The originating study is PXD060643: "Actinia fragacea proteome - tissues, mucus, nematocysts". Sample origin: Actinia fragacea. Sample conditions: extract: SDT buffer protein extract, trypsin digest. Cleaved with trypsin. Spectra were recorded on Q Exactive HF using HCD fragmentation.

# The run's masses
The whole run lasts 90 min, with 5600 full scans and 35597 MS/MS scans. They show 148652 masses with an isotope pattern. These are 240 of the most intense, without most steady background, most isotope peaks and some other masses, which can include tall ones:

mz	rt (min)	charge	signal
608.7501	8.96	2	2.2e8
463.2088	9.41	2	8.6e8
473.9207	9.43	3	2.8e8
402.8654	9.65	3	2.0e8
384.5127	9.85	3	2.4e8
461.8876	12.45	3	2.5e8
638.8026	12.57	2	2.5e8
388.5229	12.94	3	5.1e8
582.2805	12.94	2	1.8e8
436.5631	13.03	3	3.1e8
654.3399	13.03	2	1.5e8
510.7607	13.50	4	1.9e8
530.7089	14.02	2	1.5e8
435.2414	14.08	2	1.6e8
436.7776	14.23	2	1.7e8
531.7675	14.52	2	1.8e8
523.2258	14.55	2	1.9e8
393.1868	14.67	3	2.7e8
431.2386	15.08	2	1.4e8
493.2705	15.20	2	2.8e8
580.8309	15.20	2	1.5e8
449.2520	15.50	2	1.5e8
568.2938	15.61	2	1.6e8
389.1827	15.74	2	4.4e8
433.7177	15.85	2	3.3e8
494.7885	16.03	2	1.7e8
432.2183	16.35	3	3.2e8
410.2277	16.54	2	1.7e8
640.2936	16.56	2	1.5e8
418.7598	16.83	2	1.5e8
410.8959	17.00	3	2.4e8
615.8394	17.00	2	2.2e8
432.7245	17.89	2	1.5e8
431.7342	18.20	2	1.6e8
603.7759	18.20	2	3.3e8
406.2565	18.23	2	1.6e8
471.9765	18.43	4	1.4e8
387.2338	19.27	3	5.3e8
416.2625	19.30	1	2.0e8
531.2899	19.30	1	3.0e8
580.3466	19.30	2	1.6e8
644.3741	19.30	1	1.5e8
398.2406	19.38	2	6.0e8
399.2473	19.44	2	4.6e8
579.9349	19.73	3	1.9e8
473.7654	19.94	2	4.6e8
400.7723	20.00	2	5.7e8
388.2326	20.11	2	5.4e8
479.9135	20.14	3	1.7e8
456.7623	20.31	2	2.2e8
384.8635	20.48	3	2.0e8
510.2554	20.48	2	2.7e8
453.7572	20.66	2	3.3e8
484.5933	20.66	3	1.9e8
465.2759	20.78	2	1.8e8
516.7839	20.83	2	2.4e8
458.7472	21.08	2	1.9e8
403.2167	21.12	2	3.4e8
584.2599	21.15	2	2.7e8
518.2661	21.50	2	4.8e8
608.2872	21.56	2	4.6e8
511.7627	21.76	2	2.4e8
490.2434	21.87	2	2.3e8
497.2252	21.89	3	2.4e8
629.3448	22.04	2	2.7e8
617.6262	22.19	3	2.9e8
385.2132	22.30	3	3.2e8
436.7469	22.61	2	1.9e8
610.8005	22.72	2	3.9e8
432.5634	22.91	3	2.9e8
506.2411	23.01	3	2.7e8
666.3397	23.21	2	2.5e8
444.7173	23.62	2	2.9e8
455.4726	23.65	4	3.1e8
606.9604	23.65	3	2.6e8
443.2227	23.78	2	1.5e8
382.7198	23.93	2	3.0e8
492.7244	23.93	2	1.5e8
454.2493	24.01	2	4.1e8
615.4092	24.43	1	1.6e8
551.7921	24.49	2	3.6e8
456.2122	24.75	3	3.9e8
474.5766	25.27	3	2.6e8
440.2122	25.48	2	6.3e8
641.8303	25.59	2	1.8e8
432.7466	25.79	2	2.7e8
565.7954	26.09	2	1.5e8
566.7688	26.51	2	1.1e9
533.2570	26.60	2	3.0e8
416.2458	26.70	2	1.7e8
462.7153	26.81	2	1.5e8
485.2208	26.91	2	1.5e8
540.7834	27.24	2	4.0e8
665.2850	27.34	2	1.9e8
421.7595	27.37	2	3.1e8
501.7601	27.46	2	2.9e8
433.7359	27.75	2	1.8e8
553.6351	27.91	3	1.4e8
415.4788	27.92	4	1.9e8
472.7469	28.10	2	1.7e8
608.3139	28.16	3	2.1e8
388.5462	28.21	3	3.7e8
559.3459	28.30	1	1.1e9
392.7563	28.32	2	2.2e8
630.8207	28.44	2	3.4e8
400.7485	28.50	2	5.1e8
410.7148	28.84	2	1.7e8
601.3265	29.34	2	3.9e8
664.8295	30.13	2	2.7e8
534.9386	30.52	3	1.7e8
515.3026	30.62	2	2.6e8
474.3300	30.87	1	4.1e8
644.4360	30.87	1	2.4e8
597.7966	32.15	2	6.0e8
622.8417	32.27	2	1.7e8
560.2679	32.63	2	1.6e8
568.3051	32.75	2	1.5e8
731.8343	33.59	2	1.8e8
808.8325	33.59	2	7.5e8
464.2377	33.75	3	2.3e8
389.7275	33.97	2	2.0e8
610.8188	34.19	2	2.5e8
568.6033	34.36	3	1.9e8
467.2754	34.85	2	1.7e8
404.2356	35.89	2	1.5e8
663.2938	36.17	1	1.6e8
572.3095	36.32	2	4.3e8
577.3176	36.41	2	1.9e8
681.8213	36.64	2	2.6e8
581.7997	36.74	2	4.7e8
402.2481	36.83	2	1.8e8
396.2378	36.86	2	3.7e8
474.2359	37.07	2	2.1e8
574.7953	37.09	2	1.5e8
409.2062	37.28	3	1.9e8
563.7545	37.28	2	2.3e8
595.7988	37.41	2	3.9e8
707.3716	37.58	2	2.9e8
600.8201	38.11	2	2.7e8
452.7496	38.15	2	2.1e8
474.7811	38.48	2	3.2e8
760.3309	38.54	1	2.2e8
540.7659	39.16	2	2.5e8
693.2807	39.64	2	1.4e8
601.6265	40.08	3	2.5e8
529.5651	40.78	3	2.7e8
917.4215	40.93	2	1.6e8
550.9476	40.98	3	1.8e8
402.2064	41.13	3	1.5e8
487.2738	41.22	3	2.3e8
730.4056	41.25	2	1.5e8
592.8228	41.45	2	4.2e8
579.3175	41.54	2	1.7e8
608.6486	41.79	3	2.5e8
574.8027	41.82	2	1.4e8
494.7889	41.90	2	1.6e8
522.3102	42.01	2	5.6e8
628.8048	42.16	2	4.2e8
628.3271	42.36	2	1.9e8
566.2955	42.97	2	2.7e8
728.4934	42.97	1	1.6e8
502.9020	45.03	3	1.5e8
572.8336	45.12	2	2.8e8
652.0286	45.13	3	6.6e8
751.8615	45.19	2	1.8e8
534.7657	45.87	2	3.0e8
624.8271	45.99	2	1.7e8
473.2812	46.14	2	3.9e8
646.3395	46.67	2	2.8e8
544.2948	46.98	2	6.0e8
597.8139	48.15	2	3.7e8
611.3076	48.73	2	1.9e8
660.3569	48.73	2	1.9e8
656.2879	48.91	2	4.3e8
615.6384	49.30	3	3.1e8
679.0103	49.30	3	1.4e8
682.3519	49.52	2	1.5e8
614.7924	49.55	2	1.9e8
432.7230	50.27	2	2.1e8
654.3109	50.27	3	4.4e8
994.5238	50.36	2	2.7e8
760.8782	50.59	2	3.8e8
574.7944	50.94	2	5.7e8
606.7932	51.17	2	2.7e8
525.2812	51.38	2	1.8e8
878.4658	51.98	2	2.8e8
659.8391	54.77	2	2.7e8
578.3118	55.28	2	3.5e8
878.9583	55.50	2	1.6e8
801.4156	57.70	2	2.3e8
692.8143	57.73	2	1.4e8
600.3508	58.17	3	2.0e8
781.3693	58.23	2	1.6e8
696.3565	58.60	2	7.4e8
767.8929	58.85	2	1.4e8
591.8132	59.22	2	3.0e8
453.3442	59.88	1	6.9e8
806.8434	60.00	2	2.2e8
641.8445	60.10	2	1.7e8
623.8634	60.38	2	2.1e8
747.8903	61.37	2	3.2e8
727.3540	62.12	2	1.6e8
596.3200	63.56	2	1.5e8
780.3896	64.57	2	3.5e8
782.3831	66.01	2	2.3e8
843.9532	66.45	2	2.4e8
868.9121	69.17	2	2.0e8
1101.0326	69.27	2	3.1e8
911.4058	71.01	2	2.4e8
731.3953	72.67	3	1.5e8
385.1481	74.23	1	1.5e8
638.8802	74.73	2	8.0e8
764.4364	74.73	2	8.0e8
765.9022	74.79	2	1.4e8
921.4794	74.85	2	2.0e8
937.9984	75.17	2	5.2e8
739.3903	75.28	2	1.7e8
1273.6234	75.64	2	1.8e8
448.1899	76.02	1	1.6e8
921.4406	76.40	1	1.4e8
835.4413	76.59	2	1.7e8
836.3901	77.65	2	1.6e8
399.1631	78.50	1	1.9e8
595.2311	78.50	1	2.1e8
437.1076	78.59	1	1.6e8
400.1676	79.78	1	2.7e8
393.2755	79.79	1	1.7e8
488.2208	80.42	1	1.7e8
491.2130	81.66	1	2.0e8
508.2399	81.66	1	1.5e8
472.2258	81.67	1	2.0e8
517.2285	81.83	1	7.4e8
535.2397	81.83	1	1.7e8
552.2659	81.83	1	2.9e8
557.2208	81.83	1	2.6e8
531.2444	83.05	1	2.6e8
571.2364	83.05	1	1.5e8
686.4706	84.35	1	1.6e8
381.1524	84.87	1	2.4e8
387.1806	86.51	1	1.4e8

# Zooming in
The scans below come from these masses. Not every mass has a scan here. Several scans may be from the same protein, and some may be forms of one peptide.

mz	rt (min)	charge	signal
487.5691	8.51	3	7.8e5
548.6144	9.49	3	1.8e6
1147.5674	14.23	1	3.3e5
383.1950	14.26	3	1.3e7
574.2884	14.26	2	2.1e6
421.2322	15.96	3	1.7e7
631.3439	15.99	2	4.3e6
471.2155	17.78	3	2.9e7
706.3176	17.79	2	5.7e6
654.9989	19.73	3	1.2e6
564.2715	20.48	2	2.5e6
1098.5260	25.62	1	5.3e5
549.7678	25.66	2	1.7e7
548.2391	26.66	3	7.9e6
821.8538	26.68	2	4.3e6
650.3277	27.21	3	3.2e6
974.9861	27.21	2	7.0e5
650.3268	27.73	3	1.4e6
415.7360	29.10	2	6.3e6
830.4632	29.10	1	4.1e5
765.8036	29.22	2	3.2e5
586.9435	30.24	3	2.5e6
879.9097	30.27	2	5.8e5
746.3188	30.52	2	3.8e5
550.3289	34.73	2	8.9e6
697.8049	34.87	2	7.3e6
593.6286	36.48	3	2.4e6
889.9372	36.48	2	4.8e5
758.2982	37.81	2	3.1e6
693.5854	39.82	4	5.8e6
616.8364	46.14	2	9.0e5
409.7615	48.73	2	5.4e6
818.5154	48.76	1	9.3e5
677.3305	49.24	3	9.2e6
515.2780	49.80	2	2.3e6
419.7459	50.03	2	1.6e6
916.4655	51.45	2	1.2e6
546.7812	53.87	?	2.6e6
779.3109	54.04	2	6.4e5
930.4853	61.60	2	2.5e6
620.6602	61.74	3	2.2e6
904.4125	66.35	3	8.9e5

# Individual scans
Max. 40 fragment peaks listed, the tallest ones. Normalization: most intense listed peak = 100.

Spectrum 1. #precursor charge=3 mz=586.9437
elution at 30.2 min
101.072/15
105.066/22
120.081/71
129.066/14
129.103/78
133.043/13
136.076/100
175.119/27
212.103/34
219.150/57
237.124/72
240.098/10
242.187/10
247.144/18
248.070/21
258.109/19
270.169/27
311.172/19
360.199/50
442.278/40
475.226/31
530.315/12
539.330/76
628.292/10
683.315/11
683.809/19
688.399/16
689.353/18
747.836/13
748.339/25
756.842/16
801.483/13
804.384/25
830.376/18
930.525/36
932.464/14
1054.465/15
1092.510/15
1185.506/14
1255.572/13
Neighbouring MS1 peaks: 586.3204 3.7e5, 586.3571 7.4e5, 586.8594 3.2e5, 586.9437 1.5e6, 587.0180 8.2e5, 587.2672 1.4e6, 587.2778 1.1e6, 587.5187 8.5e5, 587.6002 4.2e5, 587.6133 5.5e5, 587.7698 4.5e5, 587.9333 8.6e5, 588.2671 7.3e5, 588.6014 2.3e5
Sequences that fit:
* VFEQYC(+57.02)KDTIDGQR, 99%
From: Lamin-A-like isoform X2 (LOC116306100, A0A6P8IXY5, Actinia tenebrosa)
Marked peaks:
101.072: Q immonium
120.081: F immonium
133.043: C(cam) immonium
136.076: Y immonium
175.119: y1
219.150: a2
240.098: internal EQ-H2O
247.144: b2
258.109: internal EQ
360.199: y3
475.226: y4
628.292: y10++
683.315: y11-H2O++
683.809: y11-NH3++
689.353: y6
747.836: y12-H2O++
756.842: y12++
804.384: y7
830.376: y13++
1092.510: y9
1255.572: y10

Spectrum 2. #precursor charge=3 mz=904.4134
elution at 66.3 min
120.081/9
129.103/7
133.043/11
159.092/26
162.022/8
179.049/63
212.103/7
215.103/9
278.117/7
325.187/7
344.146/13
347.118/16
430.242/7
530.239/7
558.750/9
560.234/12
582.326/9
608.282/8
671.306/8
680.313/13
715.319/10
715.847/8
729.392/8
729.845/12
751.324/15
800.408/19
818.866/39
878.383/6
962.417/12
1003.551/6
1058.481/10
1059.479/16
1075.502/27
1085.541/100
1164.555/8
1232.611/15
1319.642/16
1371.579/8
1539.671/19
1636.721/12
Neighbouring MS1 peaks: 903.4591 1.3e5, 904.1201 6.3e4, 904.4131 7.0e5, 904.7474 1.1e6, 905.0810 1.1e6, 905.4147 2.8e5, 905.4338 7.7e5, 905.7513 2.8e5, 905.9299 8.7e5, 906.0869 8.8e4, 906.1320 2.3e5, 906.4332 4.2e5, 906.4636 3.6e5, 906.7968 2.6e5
Sequences that fit:
* WC(+57.02)FKEPNLPPAGC(+57.02)YIYHGVSGVC(+57.02), 90%
From: Trefoil factor 2-like (LOC116305200, A0A6P8IY78, Actinia tenebrosa)
Marked peaks:
120.081: F immonium
133.043: C(cam) immonium
159.092: W immonium
179.049: y1
212.103: internal PN
278.117: y2
325.187: internal PNL
347.118: b2
715.319: y7
751.324: b5
818.866: y15++
878.383: y8
962.417: b7
1058.481: b8-NH3
1075.502: b8
1371.579: y12
1539.671: y14
1636.721: y15

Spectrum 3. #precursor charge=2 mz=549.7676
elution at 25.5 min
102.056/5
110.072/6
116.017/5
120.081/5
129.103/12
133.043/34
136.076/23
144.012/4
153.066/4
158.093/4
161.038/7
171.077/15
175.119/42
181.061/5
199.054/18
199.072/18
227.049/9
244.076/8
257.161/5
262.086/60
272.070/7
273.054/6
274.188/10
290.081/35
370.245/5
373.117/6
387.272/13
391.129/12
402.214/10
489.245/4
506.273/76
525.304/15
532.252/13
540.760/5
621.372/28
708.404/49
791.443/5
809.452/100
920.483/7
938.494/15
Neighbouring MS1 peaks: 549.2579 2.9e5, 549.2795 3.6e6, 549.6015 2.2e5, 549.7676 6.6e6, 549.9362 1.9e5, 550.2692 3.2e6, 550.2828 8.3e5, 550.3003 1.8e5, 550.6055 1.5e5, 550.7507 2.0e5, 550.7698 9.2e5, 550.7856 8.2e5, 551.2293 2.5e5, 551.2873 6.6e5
Sequences that fit:
* C(+57.02)ETSAYLVR, 99%
From: Uncharacterized protein LOC116287298 isoform X1 (LOC116287298, A0A6P8H078, Actinia tenebrosa)
Marked peaks:
102.056: E immonium
133.043: a1
136.076: Y immonium
158.093: y1-NH3
175.119: y1
257.161: y2-NH3
262.086: a2
272.070: b2-H2O
274.188: y2
290.081: b2
370.245: y3-NH3
373.117: b3-H2O
387.272: y3
391.129: b3
540.760: parent-H2O++
621.372: y5
708.404: y6
791.443: y7-H2O
809.452: y7
920.483: y8-H2O
938.494: y8

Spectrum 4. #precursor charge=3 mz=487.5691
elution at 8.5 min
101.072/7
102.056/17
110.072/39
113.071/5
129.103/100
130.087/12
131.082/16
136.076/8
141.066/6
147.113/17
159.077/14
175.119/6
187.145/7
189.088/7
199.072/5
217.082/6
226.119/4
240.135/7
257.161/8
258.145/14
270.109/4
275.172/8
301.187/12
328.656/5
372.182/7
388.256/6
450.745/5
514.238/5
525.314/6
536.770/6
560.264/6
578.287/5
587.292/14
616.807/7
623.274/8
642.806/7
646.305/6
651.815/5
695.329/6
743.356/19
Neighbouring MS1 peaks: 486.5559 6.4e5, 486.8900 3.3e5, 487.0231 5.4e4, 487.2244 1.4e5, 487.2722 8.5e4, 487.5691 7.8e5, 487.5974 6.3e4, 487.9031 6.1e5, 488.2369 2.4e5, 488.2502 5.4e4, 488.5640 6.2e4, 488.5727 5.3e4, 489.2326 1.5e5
Sequences that fit:
* ASETGDHTHHIQK, 99%
From: Adenosylhomocysteinase (LOC116289498, A0A6P8H9S9, Actinia tenebrosa)
Marked peaks:
101.072: Q immonium
102.056: E immonium
110.072: H immonium
129.103: y1-H2O
130.087: y1-NH3
131.082: a2
141.066: b2-H2O
147.113: y1
159.077: b2
189.088: internal SE-CO
199.072: internal SE-H2O
217.082: internal SE
257.161: y2-H2O
258.145: y2-NH3
270.109: b3-H2O
275.172: y2
388.256: y3
450.745: y7++
525.314: y4
536.770: y9++
578.287: y10-H2O++
587.292: y10++
642.806: y11-H2O++
651.815: y11++
695.329: y12++

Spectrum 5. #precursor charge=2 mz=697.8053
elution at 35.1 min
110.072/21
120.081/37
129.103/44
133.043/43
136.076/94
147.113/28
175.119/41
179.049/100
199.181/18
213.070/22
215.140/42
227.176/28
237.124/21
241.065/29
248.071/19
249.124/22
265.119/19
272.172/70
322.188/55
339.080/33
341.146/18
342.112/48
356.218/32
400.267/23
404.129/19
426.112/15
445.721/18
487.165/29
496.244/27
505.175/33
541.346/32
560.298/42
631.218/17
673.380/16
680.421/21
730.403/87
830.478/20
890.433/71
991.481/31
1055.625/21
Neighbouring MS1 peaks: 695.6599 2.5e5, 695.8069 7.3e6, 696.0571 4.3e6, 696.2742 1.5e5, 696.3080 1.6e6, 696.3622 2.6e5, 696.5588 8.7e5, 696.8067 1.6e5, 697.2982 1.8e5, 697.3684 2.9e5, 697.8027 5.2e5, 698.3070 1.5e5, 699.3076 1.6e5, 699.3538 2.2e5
Sequences that fit:
* C(+39.99)PYTC(+57.02)GLC(+57.02)KPR, 75%
From: Uncharacterized protein LOC116287298 isoform X1 (LOC116287298, A0A6P8H078, Actinia tenebrosa), if the peptide is right
Marked peaks:
133.043: C(cam) immonium
136.076: Y immonium
175.119: y1
213.070: a2
237.124: internal YT-CO
241.065: b2
265.119: internal YT
272.172: y2
400.267: y3
404.129: b3
445.721: y7++
487.165: b4-H2O
496.244: y8++
505.175: b4
560.298: y4
673.380: y5
730.403: y6
890.433: y7
991.481: y8

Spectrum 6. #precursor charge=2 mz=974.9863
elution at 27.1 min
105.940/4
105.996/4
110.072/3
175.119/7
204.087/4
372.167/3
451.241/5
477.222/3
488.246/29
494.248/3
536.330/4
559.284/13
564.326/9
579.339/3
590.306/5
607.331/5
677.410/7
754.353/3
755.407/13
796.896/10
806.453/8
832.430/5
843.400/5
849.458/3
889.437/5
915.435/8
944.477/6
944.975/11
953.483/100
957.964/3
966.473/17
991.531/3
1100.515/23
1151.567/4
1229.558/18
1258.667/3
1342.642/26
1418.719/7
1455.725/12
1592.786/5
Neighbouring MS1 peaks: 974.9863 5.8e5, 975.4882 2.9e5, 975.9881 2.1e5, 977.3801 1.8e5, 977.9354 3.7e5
Sequences that fit:
* (+43.01)-KGQHLLEGQC(+57.02)PVAPSER, 90%
From: Trefoil factor 2-like (LOC116305200, A0A6P8IY78, Actinia tenebrosa)
Marked peaks:
110.072: H immonium
175.119: y1
477.222: b4-NH3
488.246: y4
494.248: b4
559.284: y5
579.339: a5
590.306: b5-NH3
607.331: b5
755.407: y7
796.896: y14++
832.430: b7-NH3
849.458: b7
889.437: y16++
915.435: y8
966.473: parent-NH3++
1100.515: y10
1229.558: y11
1342.642: y12
1455.725: y13
1592.786: y14

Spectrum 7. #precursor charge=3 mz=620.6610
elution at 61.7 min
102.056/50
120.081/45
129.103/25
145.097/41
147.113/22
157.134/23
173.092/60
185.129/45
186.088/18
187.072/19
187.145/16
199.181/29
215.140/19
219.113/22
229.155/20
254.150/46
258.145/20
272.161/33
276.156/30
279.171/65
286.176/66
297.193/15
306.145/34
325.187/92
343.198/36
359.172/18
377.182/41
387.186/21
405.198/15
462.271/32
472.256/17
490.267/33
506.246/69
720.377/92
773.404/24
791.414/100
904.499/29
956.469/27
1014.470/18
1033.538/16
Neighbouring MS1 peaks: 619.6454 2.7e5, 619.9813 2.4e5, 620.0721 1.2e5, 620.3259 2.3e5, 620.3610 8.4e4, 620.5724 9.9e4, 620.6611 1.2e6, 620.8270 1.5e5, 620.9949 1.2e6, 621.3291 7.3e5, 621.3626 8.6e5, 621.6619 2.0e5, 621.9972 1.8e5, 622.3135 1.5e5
Sequences that fit:
* TALINAGGEELATLTEEK, 99%
From: Lamin-A-like isoform X2 (LOC116306100, A0A6P8IXY5, Actinia tenebrosa)
Marked peaks:
102.056: E immonium
129.103: y1-H2O
145.097: a2
147.113: y1
157.134: internal AL-CO
173.092: b2
185.129: internal AL
186.088: internal NA
187.072: internal GE
187.145: internal TL-CO
215.140: internal TL
258.145: y2-H2O
276.156: y2
286.176: b3
387.186: y3-H2O
405.198: y3
506.246: y4
720.377: y6
773.404: y7-H2O
791.414: y7
904.499: y8
956.469: b10
1033.538: y9

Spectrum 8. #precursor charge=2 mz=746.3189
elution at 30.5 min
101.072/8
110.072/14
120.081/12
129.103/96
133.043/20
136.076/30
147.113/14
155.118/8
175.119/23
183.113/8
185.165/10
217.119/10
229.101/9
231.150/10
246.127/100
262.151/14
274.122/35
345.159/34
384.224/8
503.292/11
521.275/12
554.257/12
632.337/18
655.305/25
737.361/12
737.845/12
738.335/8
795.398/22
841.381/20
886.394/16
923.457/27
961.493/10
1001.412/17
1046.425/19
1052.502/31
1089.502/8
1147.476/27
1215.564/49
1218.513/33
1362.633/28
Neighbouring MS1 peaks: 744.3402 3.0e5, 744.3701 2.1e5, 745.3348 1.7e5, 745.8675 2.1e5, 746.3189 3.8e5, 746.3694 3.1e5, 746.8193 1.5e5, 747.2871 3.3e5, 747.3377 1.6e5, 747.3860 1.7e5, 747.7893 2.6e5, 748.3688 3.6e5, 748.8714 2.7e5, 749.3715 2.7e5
Sequences that fit:
* C(+57.02)LATC(+57.02)SYDC(+57.02)TIK, 99%
From: Coronin (LOC116296072, A0A6P8HU16, Actinia tenebrosa)
Marked peaks:
129.103: y1-H2O
133.043: a1
136.076: Y immonium
147.113: y1
246.127: a2
274.122: b2
345.159: b3
521.275: y4
886.394: y7
1046.425: y8
1147.476: y9
1218.513: y10

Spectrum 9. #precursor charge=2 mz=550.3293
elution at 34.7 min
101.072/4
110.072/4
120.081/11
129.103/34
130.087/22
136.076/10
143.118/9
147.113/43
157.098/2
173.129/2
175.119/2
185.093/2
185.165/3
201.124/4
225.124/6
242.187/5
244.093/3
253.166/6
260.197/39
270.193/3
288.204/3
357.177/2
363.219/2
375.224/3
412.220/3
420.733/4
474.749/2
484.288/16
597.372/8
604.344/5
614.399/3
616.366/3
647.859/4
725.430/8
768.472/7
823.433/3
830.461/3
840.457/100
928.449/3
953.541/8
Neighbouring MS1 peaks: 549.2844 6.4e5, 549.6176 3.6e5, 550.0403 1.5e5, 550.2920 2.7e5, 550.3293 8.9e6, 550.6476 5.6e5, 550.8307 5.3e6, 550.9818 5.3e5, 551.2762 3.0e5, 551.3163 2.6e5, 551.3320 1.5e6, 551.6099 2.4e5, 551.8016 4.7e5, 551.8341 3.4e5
Sequences that fit:
* LRVDLQDIK, 99%
From: Fibrinogen C domain-containing protein 1-like (LOC116300731, A0A6P8IFQ5, Actinia tenebrosa)
Marked peaks:
101.072: Q immonium
129.103: y1-H2O
130.087: y1-NH3
147.113: y1
242.187: y2-H2O
244.093: internal QD
253.166: b2-NH3
260.197: y2
270.193: b2
357.177: internal DLQ
363.219: b6++
375.224: y3
412.220: b7-NH3++
420.733: b7++
484.288: b4
597.372: b5
616.366: y5
725.430: b6
823.433: b7-NH3
830.461: y7
840.457: b7
953.541: b8

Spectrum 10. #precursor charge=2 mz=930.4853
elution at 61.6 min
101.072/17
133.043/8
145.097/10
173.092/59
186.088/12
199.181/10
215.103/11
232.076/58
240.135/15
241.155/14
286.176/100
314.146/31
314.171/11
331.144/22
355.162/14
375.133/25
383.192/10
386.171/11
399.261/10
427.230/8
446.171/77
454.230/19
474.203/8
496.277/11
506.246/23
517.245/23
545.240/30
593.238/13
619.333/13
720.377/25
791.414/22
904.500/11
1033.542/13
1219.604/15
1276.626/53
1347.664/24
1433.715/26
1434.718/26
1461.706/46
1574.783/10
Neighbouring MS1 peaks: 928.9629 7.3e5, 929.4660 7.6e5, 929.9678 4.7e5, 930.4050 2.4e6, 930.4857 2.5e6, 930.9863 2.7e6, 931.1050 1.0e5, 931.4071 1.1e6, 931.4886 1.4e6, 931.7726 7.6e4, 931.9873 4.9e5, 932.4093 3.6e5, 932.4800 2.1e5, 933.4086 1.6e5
The same neutral mass as scan 7, in a different charge state and at about the same time. The peaks in common include scan 7's b2, b3, y4, y6, y7, y8 and y9.
Sequences that fit:
* TALINAGGEELATLTEEK, 99%
From: Lamin-A-like isoform X2 (LOC116306100, A0A6P8IXY5, Actinia tenebrosa)
Marked peaks:
145.097: a2
173.092: b2
186.088: internal NA
286.176: b3
314.171: internal ELA
399.261: b4
496.277: b5-NH3
506.246: y4
619.333: y5
720.377: y6
791.414: y7
904.500: y8
1033.542: y9
1219.604: y11
1276.626: y12
1347.664: y13
1461.706: y14
1574.783: y15

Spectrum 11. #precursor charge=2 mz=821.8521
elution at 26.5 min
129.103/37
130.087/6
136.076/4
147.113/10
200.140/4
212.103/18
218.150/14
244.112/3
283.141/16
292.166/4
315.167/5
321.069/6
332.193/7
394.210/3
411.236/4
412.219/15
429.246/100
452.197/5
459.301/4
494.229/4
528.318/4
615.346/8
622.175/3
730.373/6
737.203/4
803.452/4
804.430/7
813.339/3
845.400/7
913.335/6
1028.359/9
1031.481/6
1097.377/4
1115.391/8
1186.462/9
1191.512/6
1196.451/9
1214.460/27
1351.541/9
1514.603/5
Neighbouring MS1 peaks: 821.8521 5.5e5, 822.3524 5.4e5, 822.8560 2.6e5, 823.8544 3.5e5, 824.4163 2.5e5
Sequences that fit:
* KYC(+57.02)C(+57.02)WDDSVPNAK, 99%
From: Trefoil factor 2-like (LOC116305200, A0A6P8IY78, Actinia tenebrosa)
Marked peaks:
129.103: y1-H2O
130.087: y1-NH3
136.076: Y immonium
147.113: y1
200.140: y2-H2O
212.103: internal PN
218.150: y2
283.141: internal PNA
292.166: b2
315.167: y3-NH3
321.069: internal C(+57.02)C(+57.02)
332.193: y3
411.236: y4-H2O
412.219: y4-NH3
429.246: y4
452.197: b3
528.318: y5
615.346: y6
622.175: internal C(+57.02)C(+57.02)WD
730.373: y7
813.339: parent-NH3++
845.400: y8
913.335: b6
1028.359: b7
1031.481: y9
1097.377: b8-H2O
1115.391: b8
1186.462: a9
1191.512: y10
1196.451: b9-H2O
1214.460: b9
1351.541: y11
1514.603: y12

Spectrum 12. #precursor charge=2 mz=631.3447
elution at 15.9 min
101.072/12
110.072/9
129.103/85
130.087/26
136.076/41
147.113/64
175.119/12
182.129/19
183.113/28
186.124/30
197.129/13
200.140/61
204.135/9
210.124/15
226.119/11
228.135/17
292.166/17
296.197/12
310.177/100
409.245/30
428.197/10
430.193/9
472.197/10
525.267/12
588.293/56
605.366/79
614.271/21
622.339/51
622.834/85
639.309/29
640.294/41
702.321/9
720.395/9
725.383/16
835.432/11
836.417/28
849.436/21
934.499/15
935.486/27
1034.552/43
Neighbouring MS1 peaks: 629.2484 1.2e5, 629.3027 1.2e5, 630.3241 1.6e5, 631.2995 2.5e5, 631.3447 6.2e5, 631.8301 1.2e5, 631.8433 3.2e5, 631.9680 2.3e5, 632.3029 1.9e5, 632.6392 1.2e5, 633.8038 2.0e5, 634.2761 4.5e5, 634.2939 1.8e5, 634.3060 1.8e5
Sequences that fit:
* QVGKEDPVVYK, 99%
From: Lamin-A-like isoform X2 (LOC116306100, A0A6P8IXY5, Actinia tenebrosa)
Marked peaks:
101.072: a1
129.103: y1-H2O
130.087: y1-NH3
136.076: Y immonium
147.113: y1
186.124: internal GK
197.129: internal PV
200.140: a2
210.124: b2-H2O
228.135: b2
292.166: y2-H2O
296.197: internal PVV
310.177: y2
409.245: y3
430.193: internal GKED
525.267: b5-NH3
605.366: y5
622.339: parent-H2O++
622.834: parent-NH3++
639.309: b6-H2O
640.294: b6-NH3
720.395: y6
835.432: b8-H2O
836.417: b8-NH3
849.436: y7
934.499: b9-H2O
935.486: b9-NH3
1034.552: y9

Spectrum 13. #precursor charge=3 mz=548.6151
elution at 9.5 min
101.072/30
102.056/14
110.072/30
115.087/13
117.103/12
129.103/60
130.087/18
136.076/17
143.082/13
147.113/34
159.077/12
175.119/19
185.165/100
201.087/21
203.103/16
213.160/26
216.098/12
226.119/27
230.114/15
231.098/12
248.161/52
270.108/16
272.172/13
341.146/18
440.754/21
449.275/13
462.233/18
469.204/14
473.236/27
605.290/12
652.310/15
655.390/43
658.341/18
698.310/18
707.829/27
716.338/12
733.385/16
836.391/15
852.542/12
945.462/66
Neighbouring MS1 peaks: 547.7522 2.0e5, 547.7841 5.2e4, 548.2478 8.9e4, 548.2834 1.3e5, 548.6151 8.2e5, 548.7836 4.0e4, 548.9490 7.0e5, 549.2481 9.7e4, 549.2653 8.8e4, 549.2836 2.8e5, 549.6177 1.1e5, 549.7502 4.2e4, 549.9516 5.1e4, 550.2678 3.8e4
Sequences that fit:
* IVQSAAEPDKNQDTK, 99%
From: Phospholipase D3-like (LOC116287953, A0A6P8H4Z5, Actinia tenebrosa)
Marked peaks:
101.072: Q immonium
102.056: E immonium
115.087: internal AA-CO
129.103: y1-H2O
130.087: y1-NH3
143.082: internal AA
147.113: y1
159.077: internal SA
185.165: a2
201.087: internal AE
213.160: b2
216.098: internal QS
230.114: internal SAA
248.161: y2
473.236: y8++
605.290: y5
652.310: y12++
698.310: internal PDKNQD
707.829: y13-NH3++
716.338: y13++
733.385: y6
945.462: y8

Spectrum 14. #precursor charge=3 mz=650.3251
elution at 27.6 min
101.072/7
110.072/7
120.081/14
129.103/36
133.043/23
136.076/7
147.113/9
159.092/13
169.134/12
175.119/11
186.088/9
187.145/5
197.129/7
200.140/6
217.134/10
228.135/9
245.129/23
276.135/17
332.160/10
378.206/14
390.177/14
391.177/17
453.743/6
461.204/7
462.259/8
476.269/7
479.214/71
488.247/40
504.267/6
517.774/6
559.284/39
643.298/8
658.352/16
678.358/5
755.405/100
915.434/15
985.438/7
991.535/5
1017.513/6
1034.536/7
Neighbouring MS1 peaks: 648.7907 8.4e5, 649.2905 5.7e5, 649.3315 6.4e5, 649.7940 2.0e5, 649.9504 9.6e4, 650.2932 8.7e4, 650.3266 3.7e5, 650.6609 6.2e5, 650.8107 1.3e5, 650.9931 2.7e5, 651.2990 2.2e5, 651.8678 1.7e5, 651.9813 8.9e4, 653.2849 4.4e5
The same neutral mass and time as scan 6, whose y4, y5, y7 and y8 are here too. So this is probably the same peptide, although on its own this scan gives no match.
Sequences that fit: unassigned

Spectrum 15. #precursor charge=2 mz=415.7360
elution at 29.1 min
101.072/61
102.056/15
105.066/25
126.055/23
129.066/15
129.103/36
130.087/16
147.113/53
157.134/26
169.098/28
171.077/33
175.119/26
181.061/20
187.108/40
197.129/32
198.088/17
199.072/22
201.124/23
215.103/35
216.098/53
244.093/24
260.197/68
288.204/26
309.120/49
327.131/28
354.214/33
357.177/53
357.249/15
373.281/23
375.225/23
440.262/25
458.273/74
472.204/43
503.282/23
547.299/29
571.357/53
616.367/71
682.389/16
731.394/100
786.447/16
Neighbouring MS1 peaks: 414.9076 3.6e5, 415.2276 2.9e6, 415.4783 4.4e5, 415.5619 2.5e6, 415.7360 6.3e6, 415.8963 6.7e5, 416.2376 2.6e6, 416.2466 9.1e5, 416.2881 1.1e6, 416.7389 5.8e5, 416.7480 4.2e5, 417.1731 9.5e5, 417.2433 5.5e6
Against scan 9, this peptide measures about 269.19 Da lighter. Shared peaks include scan 9's y1, y2, y3 and y5. Shifted by that mass: that scan's b4 to 215.103 (b2 here).
Sequences that fit:
* VDLQDIK, 99%
From: Fibrinogen C domain-containing protein 1-like (LOC116300731, A0A6P8IFQ5, Actinia tenebrosa)
Marked peaks:
101.072: Q immonium
129.103: y1-H2O
130.087: y1-NH3
147.113: y1
187.108: a2
215.103: b2
260.197: y2
357.177: internal DLQ
375.225: y3
472.204: internal DLQD
503.282: y4
616.367: y5
731.394: y6

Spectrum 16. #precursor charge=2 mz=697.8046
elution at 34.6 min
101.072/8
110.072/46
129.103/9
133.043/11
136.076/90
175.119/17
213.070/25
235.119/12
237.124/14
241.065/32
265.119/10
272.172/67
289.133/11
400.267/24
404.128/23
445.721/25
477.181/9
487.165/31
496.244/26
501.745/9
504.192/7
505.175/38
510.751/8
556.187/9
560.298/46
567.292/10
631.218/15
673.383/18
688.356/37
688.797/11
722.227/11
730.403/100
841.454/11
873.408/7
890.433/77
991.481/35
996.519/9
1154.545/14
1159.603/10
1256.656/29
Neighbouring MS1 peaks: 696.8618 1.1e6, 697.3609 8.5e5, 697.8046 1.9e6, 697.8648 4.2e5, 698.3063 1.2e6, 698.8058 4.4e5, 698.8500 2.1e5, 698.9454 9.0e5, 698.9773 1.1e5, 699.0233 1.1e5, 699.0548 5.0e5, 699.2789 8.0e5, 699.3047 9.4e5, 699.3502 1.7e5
Sequences that fit:
* C(+39.99)PYTC(+57.02)GLC(+57.02)KPR, 75%
From: Uncharacterized protein LOC116287298 isoform X1 (LOC116287298, A0A6P8H078, Actinia tenebrosa), if the peptide is right
Marked peaks:
133.043: C(cam) immonium
136.076: Y immonium
175.119: y1
213.070: a2
237.124: internal YT-CO
241.065: b2
265.119: internal YT
272.172: y2
289.133: internal C(+57.02)K
400.267: y3
404.128: b3
445.721: y7++
477.181: a4
487.165: b4-H2O
496.244: y8++
505.175: b4
560.298: y4
673.383: y5
688.797: parent-H2O++
722.227: b6
730.403: y6
873.408: y7-NH3
890.433: y7
991.481: y8
1154.545: y9

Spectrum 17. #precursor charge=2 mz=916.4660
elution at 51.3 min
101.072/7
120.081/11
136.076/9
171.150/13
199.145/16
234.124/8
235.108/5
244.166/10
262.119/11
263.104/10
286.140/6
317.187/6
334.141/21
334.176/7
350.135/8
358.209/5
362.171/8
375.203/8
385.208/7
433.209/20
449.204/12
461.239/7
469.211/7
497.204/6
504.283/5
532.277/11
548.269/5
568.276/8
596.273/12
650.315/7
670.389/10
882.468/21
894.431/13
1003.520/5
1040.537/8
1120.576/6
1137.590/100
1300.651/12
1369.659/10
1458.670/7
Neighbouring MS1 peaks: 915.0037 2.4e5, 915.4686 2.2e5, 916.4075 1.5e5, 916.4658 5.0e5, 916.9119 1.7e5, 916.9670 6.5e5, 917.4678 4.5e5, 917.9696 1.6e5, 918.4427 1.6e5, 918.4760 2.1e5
Sequences that fit: unidentified

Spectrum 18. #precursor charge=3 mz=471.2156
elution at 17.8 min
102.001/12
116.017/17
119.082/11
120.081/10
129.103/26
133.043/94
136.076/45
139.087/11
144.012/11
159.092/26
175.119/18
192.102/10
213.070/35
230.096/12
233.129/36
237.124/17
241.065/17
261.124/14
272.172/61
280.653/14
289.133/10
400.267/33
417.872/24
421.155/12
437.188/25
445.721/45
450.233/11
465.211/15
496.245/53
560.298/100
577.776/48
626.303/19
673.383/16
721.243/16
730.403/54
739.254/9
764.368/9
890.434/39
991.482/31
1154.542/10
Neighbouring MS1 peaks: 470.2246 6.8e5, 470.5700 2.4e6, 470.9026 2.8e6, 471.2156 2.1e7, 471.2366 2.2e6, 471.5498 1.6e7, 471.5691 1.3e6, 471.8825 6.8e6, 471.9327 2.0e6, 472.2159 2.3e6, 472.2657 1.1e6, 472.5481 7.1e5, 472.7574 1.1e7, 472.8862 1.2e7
Sequences that fit:
* C(+57.02)PYTC(+57.02)GLC(+57.02)KPR, 99%
From: Uncharacterized protein LOC116287298 isoform X1 (LOC116287298, A0A6P8H078, Actinia tenebrosa)
Marked peaks:
133.043: a1
136.076: Y immonium
175.119: y1
230.096: a2
233.129: internal PY-CO
261.124: internal PY
272.172: y2
280.653: y4++
289.133: internal C(+57.02)K
400.267: y3
417.872: y10+++
421.155: b3
445.721: y7++
465.211: parent-H2O+++
496.245: y8++
560.298: y4
577.776: y9++
626.303: y10++
673.383: y5
721.243: b6-H2O
730.403: y6
739.254: b6
890.434: y7
991.482: y8
1154.542: y9

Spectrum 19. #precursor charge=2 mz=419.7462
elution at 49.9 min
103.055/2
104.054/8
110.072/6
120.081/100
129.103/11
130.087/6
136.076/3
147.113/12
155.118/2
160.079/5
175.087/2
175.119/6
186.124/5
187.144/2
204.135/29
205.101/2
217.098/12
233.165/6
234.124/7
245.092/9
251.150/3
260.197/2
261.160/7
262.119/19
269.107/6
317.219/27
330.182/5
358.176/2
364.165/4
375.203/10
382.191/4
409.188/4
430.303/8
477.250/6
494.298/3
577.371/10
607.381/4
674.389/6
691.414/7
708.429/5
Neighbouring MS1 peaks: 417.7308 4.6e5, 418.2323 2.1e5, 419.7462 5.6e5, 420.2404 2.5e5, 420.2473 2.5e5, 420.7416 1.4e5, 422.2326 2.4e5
Sequences that fit:
* FNFIIGK, 95%
From: Aminoacyl tRNA synthase complex-interacting multifunctional protein 1-like (LOC116293094, A0A6P8HMZ3, Actinia tenebrosa)
Marked peaks:
120.081: F immonium
129.103: y1-H2O
130.087: y1-NH3
147.113: y1
186.124: y2-H2O
204.135: y2
233.165: internal FI-CO
234.124: a2
245.092: b2-NH3
261.160: internal FI
262.119: b2
317.219: y3
375.203: internal NFI
409.188: b3
430.303: y4
577.371: y5
674.389: y6-NH3
691.414: y6

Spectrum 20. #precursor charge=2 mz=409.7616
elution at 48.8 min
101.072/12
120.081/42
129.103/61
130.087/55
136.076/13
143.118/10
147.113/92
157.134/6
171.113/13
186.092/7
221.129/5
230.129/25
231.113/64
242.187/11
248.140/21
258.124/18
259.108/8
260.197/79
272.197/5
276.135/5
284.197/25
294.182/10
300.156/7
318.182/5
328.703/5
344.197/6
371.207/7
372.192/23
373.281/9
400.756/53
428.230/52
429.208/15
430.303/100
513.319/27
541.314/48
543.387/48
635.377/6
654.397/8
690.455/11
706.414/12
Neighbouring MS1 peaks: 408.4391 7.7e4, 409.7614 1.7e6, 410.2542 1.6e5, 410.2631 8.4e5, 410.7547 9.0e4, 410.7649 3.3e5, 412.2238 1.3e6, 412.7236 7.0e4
Sequences that fit:
* QFLGILK, 99%
From: a variant or close relative of Fibrinogen C domain-containing protein 1-like (LOC116300731, A0A6P8IFQ5, Actinia tenebrosa)
Marked peaks:
101.072: a1
120.081: F immonium
129.103: y1-H2O
130.087: y1-NH3
143.118: internal LG-CO
147.113: y1
171.113: internal LG
242.187: y2-H2O
248.140: a2
258.124: b2-H2O
259.108: b2-NH3
260.197: y2
272.197: y5++
276.135: b2
284.197: internal LGI
318.182: internal FLG
371.207: b3-H2O
372.192: b3-NH3
373.281: y3
400.756: parent-H2O++
428.230: b4-H2O
430.303: y4
541.314: b5-H2O
543.387: y5
654.397: b6-H2O
690.455: y6

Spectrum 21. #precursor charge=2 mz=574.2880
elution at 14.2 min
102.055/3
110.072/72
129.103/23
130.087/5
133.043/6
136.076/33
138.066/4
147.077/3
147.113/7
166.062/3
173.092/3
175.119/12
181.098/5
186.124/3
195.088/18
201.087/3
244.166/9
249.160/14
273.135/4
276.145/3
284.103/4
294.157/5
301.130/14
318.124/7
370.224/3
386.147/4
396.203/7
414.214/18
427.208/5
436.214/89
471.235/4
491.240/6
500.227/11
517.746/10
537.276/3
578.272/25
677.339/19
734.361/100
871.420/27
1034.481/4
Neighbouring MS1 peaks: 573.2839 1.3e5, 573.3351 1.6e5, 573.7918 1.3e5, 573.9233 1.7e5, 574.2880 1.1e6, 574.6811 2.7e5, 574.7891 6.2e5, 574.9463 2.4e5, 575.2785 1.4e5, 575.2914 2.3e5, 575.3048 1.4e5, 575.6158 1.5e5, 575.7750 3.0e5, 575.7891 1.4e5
Sequences that fit:
* IYHGVSGVC(+57.02)R, 99%
From: Trefoil factor 2-like (LOC116305200, A0A6P8IY78, Actinia tenebrosa)
Marked peaks:
110.072: H immonium
133.043: C(cam) immonium
136.076: Y immonium
175.119: y1
195.088: internal HG
249.160: a2
273.135: internal YH-CO
294.157: internal HGV
301.130: internal YH
318.124: y2-NH3
396.203: b3-H2O
414.214: b3
427.208: y8-H2O++
436.214: y8++
471.235: b4
491.240: y4
517.746: y9++
578.272: y5
677.339: y6
734.361: y7
871.420: y8
1034.481: y9

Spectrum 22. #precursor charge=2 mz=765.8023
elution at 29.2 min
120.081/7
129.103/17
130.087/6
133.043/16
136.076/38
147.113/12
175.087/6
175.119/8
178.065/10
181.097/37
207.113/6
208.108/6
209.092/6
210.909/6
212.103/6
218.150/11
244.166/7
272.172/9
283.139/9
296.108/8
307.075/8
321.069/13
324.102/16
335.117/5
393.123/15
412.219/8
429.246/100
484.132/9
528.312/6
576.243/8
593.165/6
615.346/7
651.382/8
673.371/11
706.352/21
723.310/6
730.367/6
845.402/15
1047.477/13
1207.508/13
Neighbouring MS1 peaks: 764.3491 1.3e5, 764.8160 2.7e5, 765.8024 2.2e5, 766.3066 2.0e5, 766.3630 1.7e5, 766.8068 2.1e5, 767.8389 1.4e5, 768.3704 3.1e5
Relative to scan 11, the neutral mass is about 112.10 Da lighter. The peaks in common include scan 11's y1, y2, y4, y5, y6, y7 and y8.
Sequences that fit:
* YC(+57.02)C(+57.02)W(+15.99)DDSVPNAK, 90%
From: Trefoil factor 2-like (LOC116305200, A0A6P8IY78, Actinia tenebrosa)
Marked peaks:
129.103: y1-H2O
130.087: y1-NH3
133.043: C(cam) immonium
136.076: Y immonium
147.113: y1
212.103: internal PN
218.150: y2
283.139: internal PNA
296.108: a2
321.069: internal C(+57.02)C(+57.02)
324.102: b2
412.219: y4-NH3
429.246: y4
484.132: b3
528.312: y5
593.165: internal C(+57.02)W(+15.99)DD
615.346: y6
730.367: y7
845.402: y8
1047.477: y9
1207.508: y10

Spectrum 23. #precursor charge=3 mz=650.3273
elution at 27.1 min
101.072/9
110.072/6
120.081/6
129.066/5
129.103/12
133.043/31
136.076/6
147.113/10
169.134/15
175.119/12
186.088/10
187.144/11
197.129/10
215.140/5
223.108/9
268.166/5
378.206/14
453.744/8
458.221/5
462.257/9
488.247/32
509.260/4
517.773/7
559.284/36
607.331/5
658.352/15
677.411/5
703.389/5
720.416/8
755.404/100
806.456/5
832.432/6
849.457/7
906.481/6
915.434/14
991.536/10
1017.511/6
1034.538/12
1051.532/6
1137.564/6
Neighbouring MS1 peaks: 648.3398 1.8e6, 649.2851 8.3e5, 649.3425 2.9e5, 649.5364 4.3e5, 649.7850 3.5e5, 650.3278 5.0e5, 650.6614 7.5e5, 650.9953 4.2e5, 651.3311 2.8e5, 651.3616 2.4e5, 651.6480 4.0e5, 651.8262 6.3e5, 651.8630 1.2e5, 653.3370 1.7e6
Same neutral mass as scan 6, at another charge and at about the same time. The peaks in common include that scan's b5, b7, y1, y4, y5, y7 and y8.
Sequences that fit:
* (+43.01)-KGQHLLEGQC(+57.02)PVAPSER, 55%
From: Trefoil factor 2-like (LOC116305200, A0A6P8IY78, Actinia tenebrosa), if the peptide is right
Marked peaks:
101.072: Q immonium
110.072: H immonium
133.043: C(cam) immonium
169.134: internal PV-CO
175.119: y1
186.088: internal GQ
197.129: internal PV
268.166: internal PVA
378.206: y7++
453.744: b8++
458.221: y8++
488.247: y4
509.260: b9-NH3++
517.773: b9++
559.284: y5
607.331: b5
658.352: y6
703.389: b6-NH3
720.416: b6
755.404: y7
832.432: b7-NH3
849.457: b7
906.481: b8
915.434: y8
1017.511: b9-NH3
1034.538: b9

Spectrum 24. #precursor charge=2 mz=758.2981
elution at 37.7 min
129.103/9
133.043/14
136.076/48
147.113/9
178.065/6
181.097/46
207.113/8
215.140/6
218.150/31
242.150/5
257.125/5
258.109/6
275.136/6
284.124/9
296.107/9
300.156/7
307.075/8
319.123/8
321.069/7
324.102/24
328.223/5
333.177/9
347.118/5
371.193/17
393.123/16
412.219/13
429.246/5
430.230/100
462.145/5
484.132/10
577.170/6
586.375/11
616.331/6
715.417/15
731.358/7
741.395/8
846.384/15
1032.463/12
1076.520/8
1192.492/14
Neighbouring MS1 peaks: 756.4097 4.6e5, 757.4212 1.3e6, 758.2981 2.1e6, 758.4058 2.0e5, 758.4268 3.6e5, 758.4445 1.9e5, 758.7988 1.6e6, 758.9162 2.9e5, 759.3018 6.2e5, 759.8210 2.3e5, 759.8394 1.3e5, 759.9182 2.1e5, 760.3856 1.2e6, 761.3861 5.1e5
Relative to scan 22, this peptide measures about 15.01 Da lighter. Recurring here: that scan's b2, b3, y1 and y2. Moved by the same mass: scan 22's y9 to 1032.463, y10 to 1192.492.
Sequences that fit:
* YC(+57.02)C(+57.02)WDDSVPN(+0.98)AK, 99%
From: Trefoil factor 2-like (LOC116305200, A0A6P8IY78, Actinia tenebrosa)
Marked peaks:
129.103: y1-H2O
133.043: C(cam) immonium
136.076: Y immonium
147.113: y1
218.150: y2
284.124: internal PN(+0.98)A
296.107: a2
300.156: y6-NH3++
319.123: internal C(+57.02)W-CO
321.069: internal C(+57.02)C(+57.02)
324.102: b2
333.177: y3
347.118: internal C(+57.02)W
412.219: y4-H2O
430.230: y4
462.145: internal C(+57.02)WD
484.132: b3
577.170: internal C(+57.02)WDD
616.331: y6
731.358: y7
846.384: y8
1032.463: y9
1192.492: y10

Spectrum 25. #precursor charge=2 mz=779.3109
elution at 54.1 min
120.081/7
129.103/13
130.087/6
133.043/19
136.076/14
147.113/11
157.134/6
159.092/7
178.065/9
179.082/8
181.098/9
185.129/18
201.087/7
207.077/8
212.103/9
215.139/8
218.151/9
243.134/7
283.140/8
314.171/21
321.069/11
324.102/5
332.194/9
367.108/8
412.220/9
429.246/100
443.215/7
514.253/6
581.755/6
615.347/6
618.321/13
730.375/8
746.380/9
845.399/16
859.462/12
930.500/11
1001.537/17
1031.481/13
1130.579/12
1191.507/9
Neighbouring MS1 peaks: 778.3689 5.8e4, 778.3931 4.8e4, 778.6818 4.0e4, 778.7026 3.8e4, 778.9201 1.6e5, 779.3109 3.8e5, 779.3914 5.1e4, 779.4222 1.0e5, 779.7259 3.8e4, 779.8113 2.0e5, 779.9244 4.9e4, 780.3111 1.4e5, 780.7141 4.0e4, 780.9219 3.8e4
Compared with scan 22, the neutral mass is about 27.02 Da heavier. The peaks in common include that scan's y1, y2, y4, y6, y7 and y8.
Sequences that fit:
* (+43.01)-YC(+57.02)C(+57.02)WDDSVPNAK, 90%
From: Trefoil factor 2-like (LOC116305200, A0A6P8IY78, Actinia tenebrosa)
Marked peaks:
129.103: y1-H2O
130.087: y1-NH3
133.043: C(cam) immonium
136.076: Y immonium
147.113: y1
159.092: W immonium
179.082: a1
207.077: b1
212.103: internal PN
218.151: y2
283.140: internal PNA
321.069: internal C(+57.02)C(+57.02)
332.194: y3
367.108: b2
412.220: y4-NH3
429.246: y4
615.347: y6
730.375: y7
845.399: y8
1031.481: y9
1191.507: y10

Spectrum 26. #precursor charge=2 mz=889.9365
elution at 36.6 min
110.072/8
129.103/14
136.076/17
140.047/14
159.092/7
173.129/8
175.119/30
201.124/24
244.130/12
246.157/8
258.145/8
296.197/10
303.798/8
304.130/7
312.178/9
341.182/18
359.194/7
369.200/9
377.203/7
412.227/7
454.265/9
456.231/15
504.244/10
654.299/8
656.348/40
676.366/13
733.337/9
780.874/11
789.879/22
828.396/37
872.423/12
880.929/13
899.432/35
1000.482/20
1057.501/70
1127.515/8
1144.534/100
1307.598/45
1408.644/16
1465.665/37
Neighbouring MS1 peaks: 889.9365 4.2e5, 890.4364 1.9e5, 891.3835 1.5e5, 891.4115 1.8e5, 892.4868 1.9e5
Sequences that fit:
* LSIGTYSGTAGDSLSGHR, 85%
* LSLGTYSGTAGDSLSGHR, 15%
The I/L forms fit the peaks equally well.
From: a variant or close relative of Fibrinogen C domain-containing protein 1-like (LOC116300731, A0A6P8IFQ5, Actinia tenebrosa)
Marked peaks (first sequence):
110.072: H immonium
136.076: Y immonium
173.129: a2
175.119: y1
201.124: b2
258.145: internal SIG
296.197: b3-H2O
312.178: y2
359.194: internal SIGT
369.200: y3
454.265: b5-H2O
456.231: y4
654.299: y13++
656.348: y6
733.337: y15++
780.874: y16-H2O++
789.879: y16++
828.396: y8
880.929: parent-H2O++
899.432: y9
1000.482: y10
1057.501: y11
1127.515: y12-NH3
1144.534: y12
1307.598: y13
1408.644: y14
1465.665: y15

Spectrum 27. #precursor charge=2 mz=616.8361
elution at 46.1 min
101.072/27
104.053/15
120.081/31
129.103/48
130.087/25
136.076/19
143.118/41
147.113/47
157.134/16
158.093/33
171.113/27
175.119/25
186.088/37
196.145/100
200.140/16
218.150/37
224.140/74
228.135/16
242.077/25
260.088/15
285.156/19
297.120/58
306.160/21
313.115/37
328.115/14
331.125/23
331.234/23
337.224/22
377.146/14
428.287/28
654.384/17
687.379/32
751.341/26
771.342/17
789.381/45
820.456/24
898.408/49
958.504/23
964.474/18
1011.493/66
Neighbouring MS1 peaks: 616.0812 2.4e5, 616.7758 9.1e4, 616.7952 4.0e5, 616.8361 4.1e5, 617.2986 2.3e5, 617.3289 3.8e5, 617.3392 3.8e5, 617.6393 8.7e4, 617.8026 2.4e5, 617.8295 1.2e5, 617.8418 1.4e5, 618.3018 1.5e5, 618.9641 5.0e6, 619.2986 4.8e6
Sequences that fit:
* QGQVDFNIIAK, 99%
From: Adenosine deaminase (LOC116293184, A0A6P8HN78, Actinia tenebrosa)
Marked peaks:
101.072: a1
120.081: F immonium
129.103: y1-H2O
130.087: y1-NH3
147.113: y1
158.093: a2
186.088: b2
200.140: y2-H2O
218.150: y2
285.156: internal GQV
297.120: b3-NH3
331.234: y3
377.146: internal DFN
771.342: b7-H2O
820.456: y7

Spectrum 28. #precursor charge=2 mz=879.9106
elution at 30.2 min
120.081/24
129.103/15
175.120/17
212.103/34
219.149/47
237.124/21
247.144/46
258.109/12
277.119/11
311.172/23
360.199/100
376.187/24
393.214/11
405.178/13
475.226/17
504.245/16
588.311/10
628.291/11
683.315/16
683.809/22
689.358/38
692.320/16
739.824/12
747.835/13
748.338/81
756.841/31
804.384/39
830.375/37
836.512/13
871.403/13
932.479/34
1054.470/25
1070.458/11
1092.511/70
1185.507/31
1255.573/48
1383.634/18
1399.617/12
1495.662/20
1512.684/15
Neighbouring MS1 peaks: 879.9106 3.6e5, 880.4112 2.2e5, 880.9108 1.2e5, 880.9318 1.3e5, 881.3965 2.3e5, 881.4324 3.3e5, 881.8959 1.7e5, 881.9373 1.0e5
Same neutral mass as scan 1, in a different charge state and at about the same time. Shared peaks include that scan's y4, y6, y7, y9, y10, y10++, y12++ and y13++.
Sequences that fit:
* VFEQYC(+57.02)KDTIDGQR, 99%
From: Lamin-A-like isoform X2 (LOC116306100, A0A6P8IXY5, Actinia tenebrosa)
Marked peaks:
120.081: F immonium
175.120: y1
219.149: a2
247.144: b2
258.109: internal EQ
277.119: internal FE
360.199: y3
376.187: b3
405.178: internal FEQ
475.226: y4
504.245: b4
588.311: y5
628.291: y10++
683.315: y11-H2O++
683.809: y11-NH3++
689.358: y6
692.320: y11++
747.835: y12-H2O++
756.841: y12++
804.384: y7
830.375: y13++
871.403: parent-NH3++
932.479: y8
1070.458: b8
1092.511: y9
1255.573: y10
1383.634: y11
1399.617: b11
1495.662: y12-NH3
1512.684: y12

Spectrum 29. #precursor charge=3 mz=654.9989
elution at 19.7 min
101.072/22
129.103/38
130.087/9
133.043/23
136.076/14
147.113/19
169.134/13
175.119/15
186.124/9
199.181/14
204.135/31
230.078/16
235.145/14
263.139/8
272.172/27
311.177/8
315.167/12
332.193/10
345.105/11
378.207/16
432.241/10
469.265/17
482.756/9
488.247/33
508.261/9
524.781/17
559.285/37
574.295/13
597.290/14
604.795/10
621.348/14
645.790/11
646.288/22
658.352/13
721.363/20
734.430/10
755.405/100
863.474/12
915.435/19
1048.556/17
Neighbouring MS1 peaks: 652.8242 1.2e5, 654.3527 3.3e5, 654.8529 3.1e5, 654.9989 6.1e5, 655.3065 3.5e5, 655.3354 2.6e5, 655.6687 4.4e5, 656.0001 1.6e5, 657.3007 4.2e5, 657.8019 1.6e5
Against scan 6, this peptide measures about 14.02 Da heavier. Shared peaks include scan 6's y1, y4, y5, y7 and y8. Moved by the same mass: scan 6's b4 to 508.261, b5 to 621.348, b7 to 863.474.
Sequences that fit:
* KGQH(+57.02)LLEGQC(+57.02)PVAPSER, 60%
* K(+57.02)GQHLLEGQC(+57.02)PVAPSER, 10%
Too few site-determining ions to place the modification firmly.
From: Trefoil factor 2-like (LOC116305200, A0A6P8IY78, Actinia tenebrosa), if the peptide is right
Marked peaks (first sequence):
101.072: Q immonium
133.043: C(cam) immonium
175.119: y1
186.124: b2
311.177: b5++
378.207: y7++
432.241: b7++
488.247: y4
508.261: b4
524.781: b9++
559.285: y5
604.795: b10++
621.348: b5
658.352: y6
734.430: b6
755.405: y7
863.474: b7
915.435: y8
1048.556: b9

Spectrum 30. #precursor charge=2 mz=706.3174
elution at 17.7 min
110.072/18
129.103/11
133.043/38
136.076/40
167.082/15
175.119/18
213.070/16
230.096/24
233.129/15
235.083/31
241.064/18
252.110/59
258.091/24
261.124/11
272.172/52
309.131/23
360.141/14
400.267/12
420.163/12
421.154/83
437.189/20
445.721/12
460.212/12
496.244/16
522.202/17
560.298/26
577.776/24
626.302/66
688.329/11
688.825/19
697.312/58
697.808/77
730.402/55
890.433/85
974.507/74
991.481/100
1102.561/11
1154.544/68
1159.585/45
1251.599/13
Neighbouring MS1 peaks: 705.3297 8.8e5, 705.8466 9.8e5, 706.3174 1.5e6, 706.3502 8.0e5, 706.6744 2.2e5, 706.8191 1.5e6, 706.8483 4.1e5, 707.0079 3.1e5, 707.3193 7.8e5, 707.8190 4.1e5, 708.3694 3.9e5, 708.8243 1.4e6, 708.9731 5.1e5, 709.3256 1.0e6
Same neutral mass as scan 18, at another charge and at about the same time. The peaks in common include scan 18's y6, y7, y7++, y8, y8++, y9, y9++ and y10++.
Sequences that fit:
* C(+57.02)PYTC(+57.02)GLC(+57.02)KPR, 99%
From: Uncharacterized protein LOC116287298 isoform X1 (LOC116287298, A0A6P8H078, Actinia tenebrosa)
Marked peaks:
133.043: a1
136.076: Y immonium
175.119: y1
230.096: a2
233.129: internal PY-CO
258.091: b2
261.124: internal PY
272.172: y2
400.267: y3
421.154: b3
445.721: y7++
496.244: y8++
522.202: b4
560.298: y4
577.776: y9++
626.302: y10++
697.312: parent-H2O++
697.808: parent-NH3++
730.402: y6
890.433: y7
991.481: y8
1154.544: y9
1251.599: y10

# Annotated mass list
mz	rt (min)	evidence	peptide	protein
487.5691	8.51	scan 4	ASETGDHTHHIQK	Adenosylhomocysteinase (A0A6P8H9S9)
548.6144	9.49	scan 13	IVQSAAEPDKNQDTK	Phospholipase D3-like (A0A6P8H4Z5)
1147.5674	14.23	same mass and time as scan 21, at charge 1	IYHGVSGVC(+57.02)R	Trefoil factor 2-like (A0A6P8IY78)
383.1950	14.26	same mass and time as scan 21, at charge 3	IYHGVSGVC(+57.02)R	Trefoil factor 2-like (A0A6P8IY78)
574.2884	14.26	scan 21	IYHGVSGVC(+57.02)R	Trefoil factor 2-like (A0A6P8IY78)
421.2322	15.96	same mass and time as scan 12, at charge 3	QVGKEDPVVYK	Lamin-A-like isoform X2 (A0A6P8IXY5)
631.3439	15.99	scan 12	QVGKEDPVVYK	Lamin-A-like isoform X2 (A0A6P8IXY5)
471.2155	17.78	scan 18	C(+57.02)PYTC(+57.02)GLC(+57.02)KPR	Uncharacterized protein LOC116287298 isoform X1 (A0A6P8H078)
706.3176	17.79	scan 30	C(+57.02)PYTC(+57.02)GLC(+57.02)KPR	Uncharacterized protein LOC116287298 isoform X1 (A0A6P8H078)
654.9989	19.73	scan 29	KGQH(+57.02)LLEGQC(+57.02)PVAPSER (uncertain)	Trefoil factor 2-like (A0A6P8IY78), if the peptide is right
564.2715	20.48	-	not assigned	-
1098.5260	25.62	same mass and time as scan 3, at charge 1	C(+57.02)ETSAYLVR	Uncharacterized protein LOC116287298 isoform X1 (A0A6P8H078)
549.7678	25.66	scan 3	C(+57.02)ETSAYLVR	Uncharacterized protein LOC116287298 isoform X1 (A0A6P8H078)
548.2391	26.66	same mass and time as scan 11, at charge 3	KYC(+57.02)C(+57.02)WDDSVPNAK	Trefoil factor 2-like (A0A6P8IY78)
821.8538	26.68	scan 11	KYC(+57.02)C(+57.02)WDDSVPNAK	Trefoil factor 2-like (A0A6P8IY78)
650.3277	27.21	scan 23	(+43.01)-KGQHLLEGQC(+57.02)PVAPSER (uncertain)	Trefoil factor 2-like (A0A6P8IY78), if the peptide is right
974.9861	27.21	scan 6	(+43.01)-KGQHLLEGQC(+57.02)PVAPSER	Trefoil factor 2-like (A0A6P8IY78)
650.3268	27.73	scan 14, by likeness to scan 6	(+43.01)-KGQHLLEGQC(+57.02)PVAPSER	Trefoil factor 2-like (A0A6P8IY78)
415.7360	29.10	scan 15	VDLQDIK	Fibrinogen C domain-containing protein 1-like (A0A6P8IFQ5)
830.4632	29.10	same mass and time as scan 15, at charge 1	VDLQDIK	Fibrinogen C domain-containing protein 1-like (A0A6P8IFQ5)
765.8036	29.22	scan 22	YC(+57.02)C(+57.02)W(+15.99)DDSVPNAK	Trefoil factor 2-like (A0A6P8IY78)
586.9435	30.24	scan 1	VFEQYC(+57.02)KDTIDGQR	Lamin-A-like isoform X2 (A0A6P8IXY5)
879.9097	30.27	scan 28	VFEQYC(+57.02)KDTIDGQR	Lamin-A-like isoform X2 (A0A6P8IXY5)
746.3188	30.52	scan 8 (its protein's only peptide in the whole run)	C(+57.02)LATC(+57.02)SYDC(+57.02)TIK	Coronin (A0A6P8HU16) (rests on one peptide)
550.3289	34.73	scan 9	LRVDLQDIK	Fibrinogen C domain-containing protein 1-like (A0A6P8IFQ5)
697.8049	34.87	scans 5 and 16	C(+39.99)PYTC(+57.02)GLC(+57.02)KPR (uncertain)	Uncharacterized protein LOC116287298 isoform X1 (A0A6P8H078), if the peptide is right
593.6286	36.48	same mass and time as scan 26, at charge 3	LSIGTYSGTAGDSLSGHR	a variant or close relative of Fibrinogen C domain-containing protein 1-like (A0A6P8IFQ5)
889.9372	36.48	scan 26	LSIGTYSGTAGDSLSGHR	a variant or close relative of Fibrinogen C domain-containing protein 1-like (A0A6P8IFQ5)
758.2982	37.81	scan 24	YC(+57.02)C(+57.02)WDDSVPN(+0.98)AK	Trefoil factor 2-like (A0A6P8IY78)
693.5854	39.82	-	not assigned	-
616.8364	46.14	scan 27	QGQVDFNIIAK	Adenosine deaminase (A0A6P8HN78)
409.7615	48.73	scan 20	QFLGILK	a variant or close relative of Fibrinogen C domain-containing protein 1-like (A0A6P8IFQ5)
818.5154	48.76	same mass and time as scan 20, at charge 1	QFLGILK	a variant or close relative of Fibrinogen C domain-containing protein 1-like (A0A6P8IFQ5)
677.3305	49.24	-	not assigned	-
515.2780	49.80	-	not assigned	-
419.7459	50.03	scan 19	FNFIIGK	Aminoacyl tRNA synthase complex-interacting multifunctional protein 1-like (A0A6P8HMZ3)
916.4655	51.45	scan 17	not assigned	-
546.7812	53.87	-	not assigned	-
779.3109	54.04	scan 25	(+43.01)-YC(+57.02)C(+57.02)WDDSVPNAK	Trefoil factor 2-like (A0A6P8IY78)
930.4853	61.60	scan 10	TALINAGGEELATLTEEK	Lamin-A-like isoform X2 (A0A6P8IXY5)
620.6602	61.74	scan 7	TALINAGGEELATLTEEK	Lamin-A-like isoform X2 (A0A6P8IXY5)
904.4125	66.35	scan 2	WC(+57.02)FKEPNLPPAGC(+57.02)YIYHGVSGVC(+57.02)	Trefoil factor 2-like (A0A6P8IY78)

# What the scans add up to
- Scans 1, 7, 10, 12 and 28: 3 peptides of Lamin-A-like isoform X2 (LOC116306100, A0A6P8IXY5, Actinia tenebrosa). These scans cover residues 472-482 and 528-559 of its 573 residues.
- Scans 2, 6, 11, 21, 22, 24 and 25: 5 peptides of Trefoil factor 2-like (LOC116305200, A0A6P8IY78, Actinia tenebrosa). These scans cover residues 74-90 and 106-142 of its 171 residues. Scans 23 and 29 may belong here too.
- Scans 3, 18 and 30: 2 peptides of Uncharacterized protein LOC116287298 isoform X1 (LOC116287298, A0A6P8H078, Actinia tenebrosa). These scans cover residues 121-131 and 184-192 of its 207 residues. Scans 5 and 16 may belong here too.
- Scans 9, 15, 20 and 26: 4 peptides of Fibrinogen C domain-containing protein 1-like (LOC116300731, A0A6P8IFQ5, Actinia tenebrosa) or of its close relatives.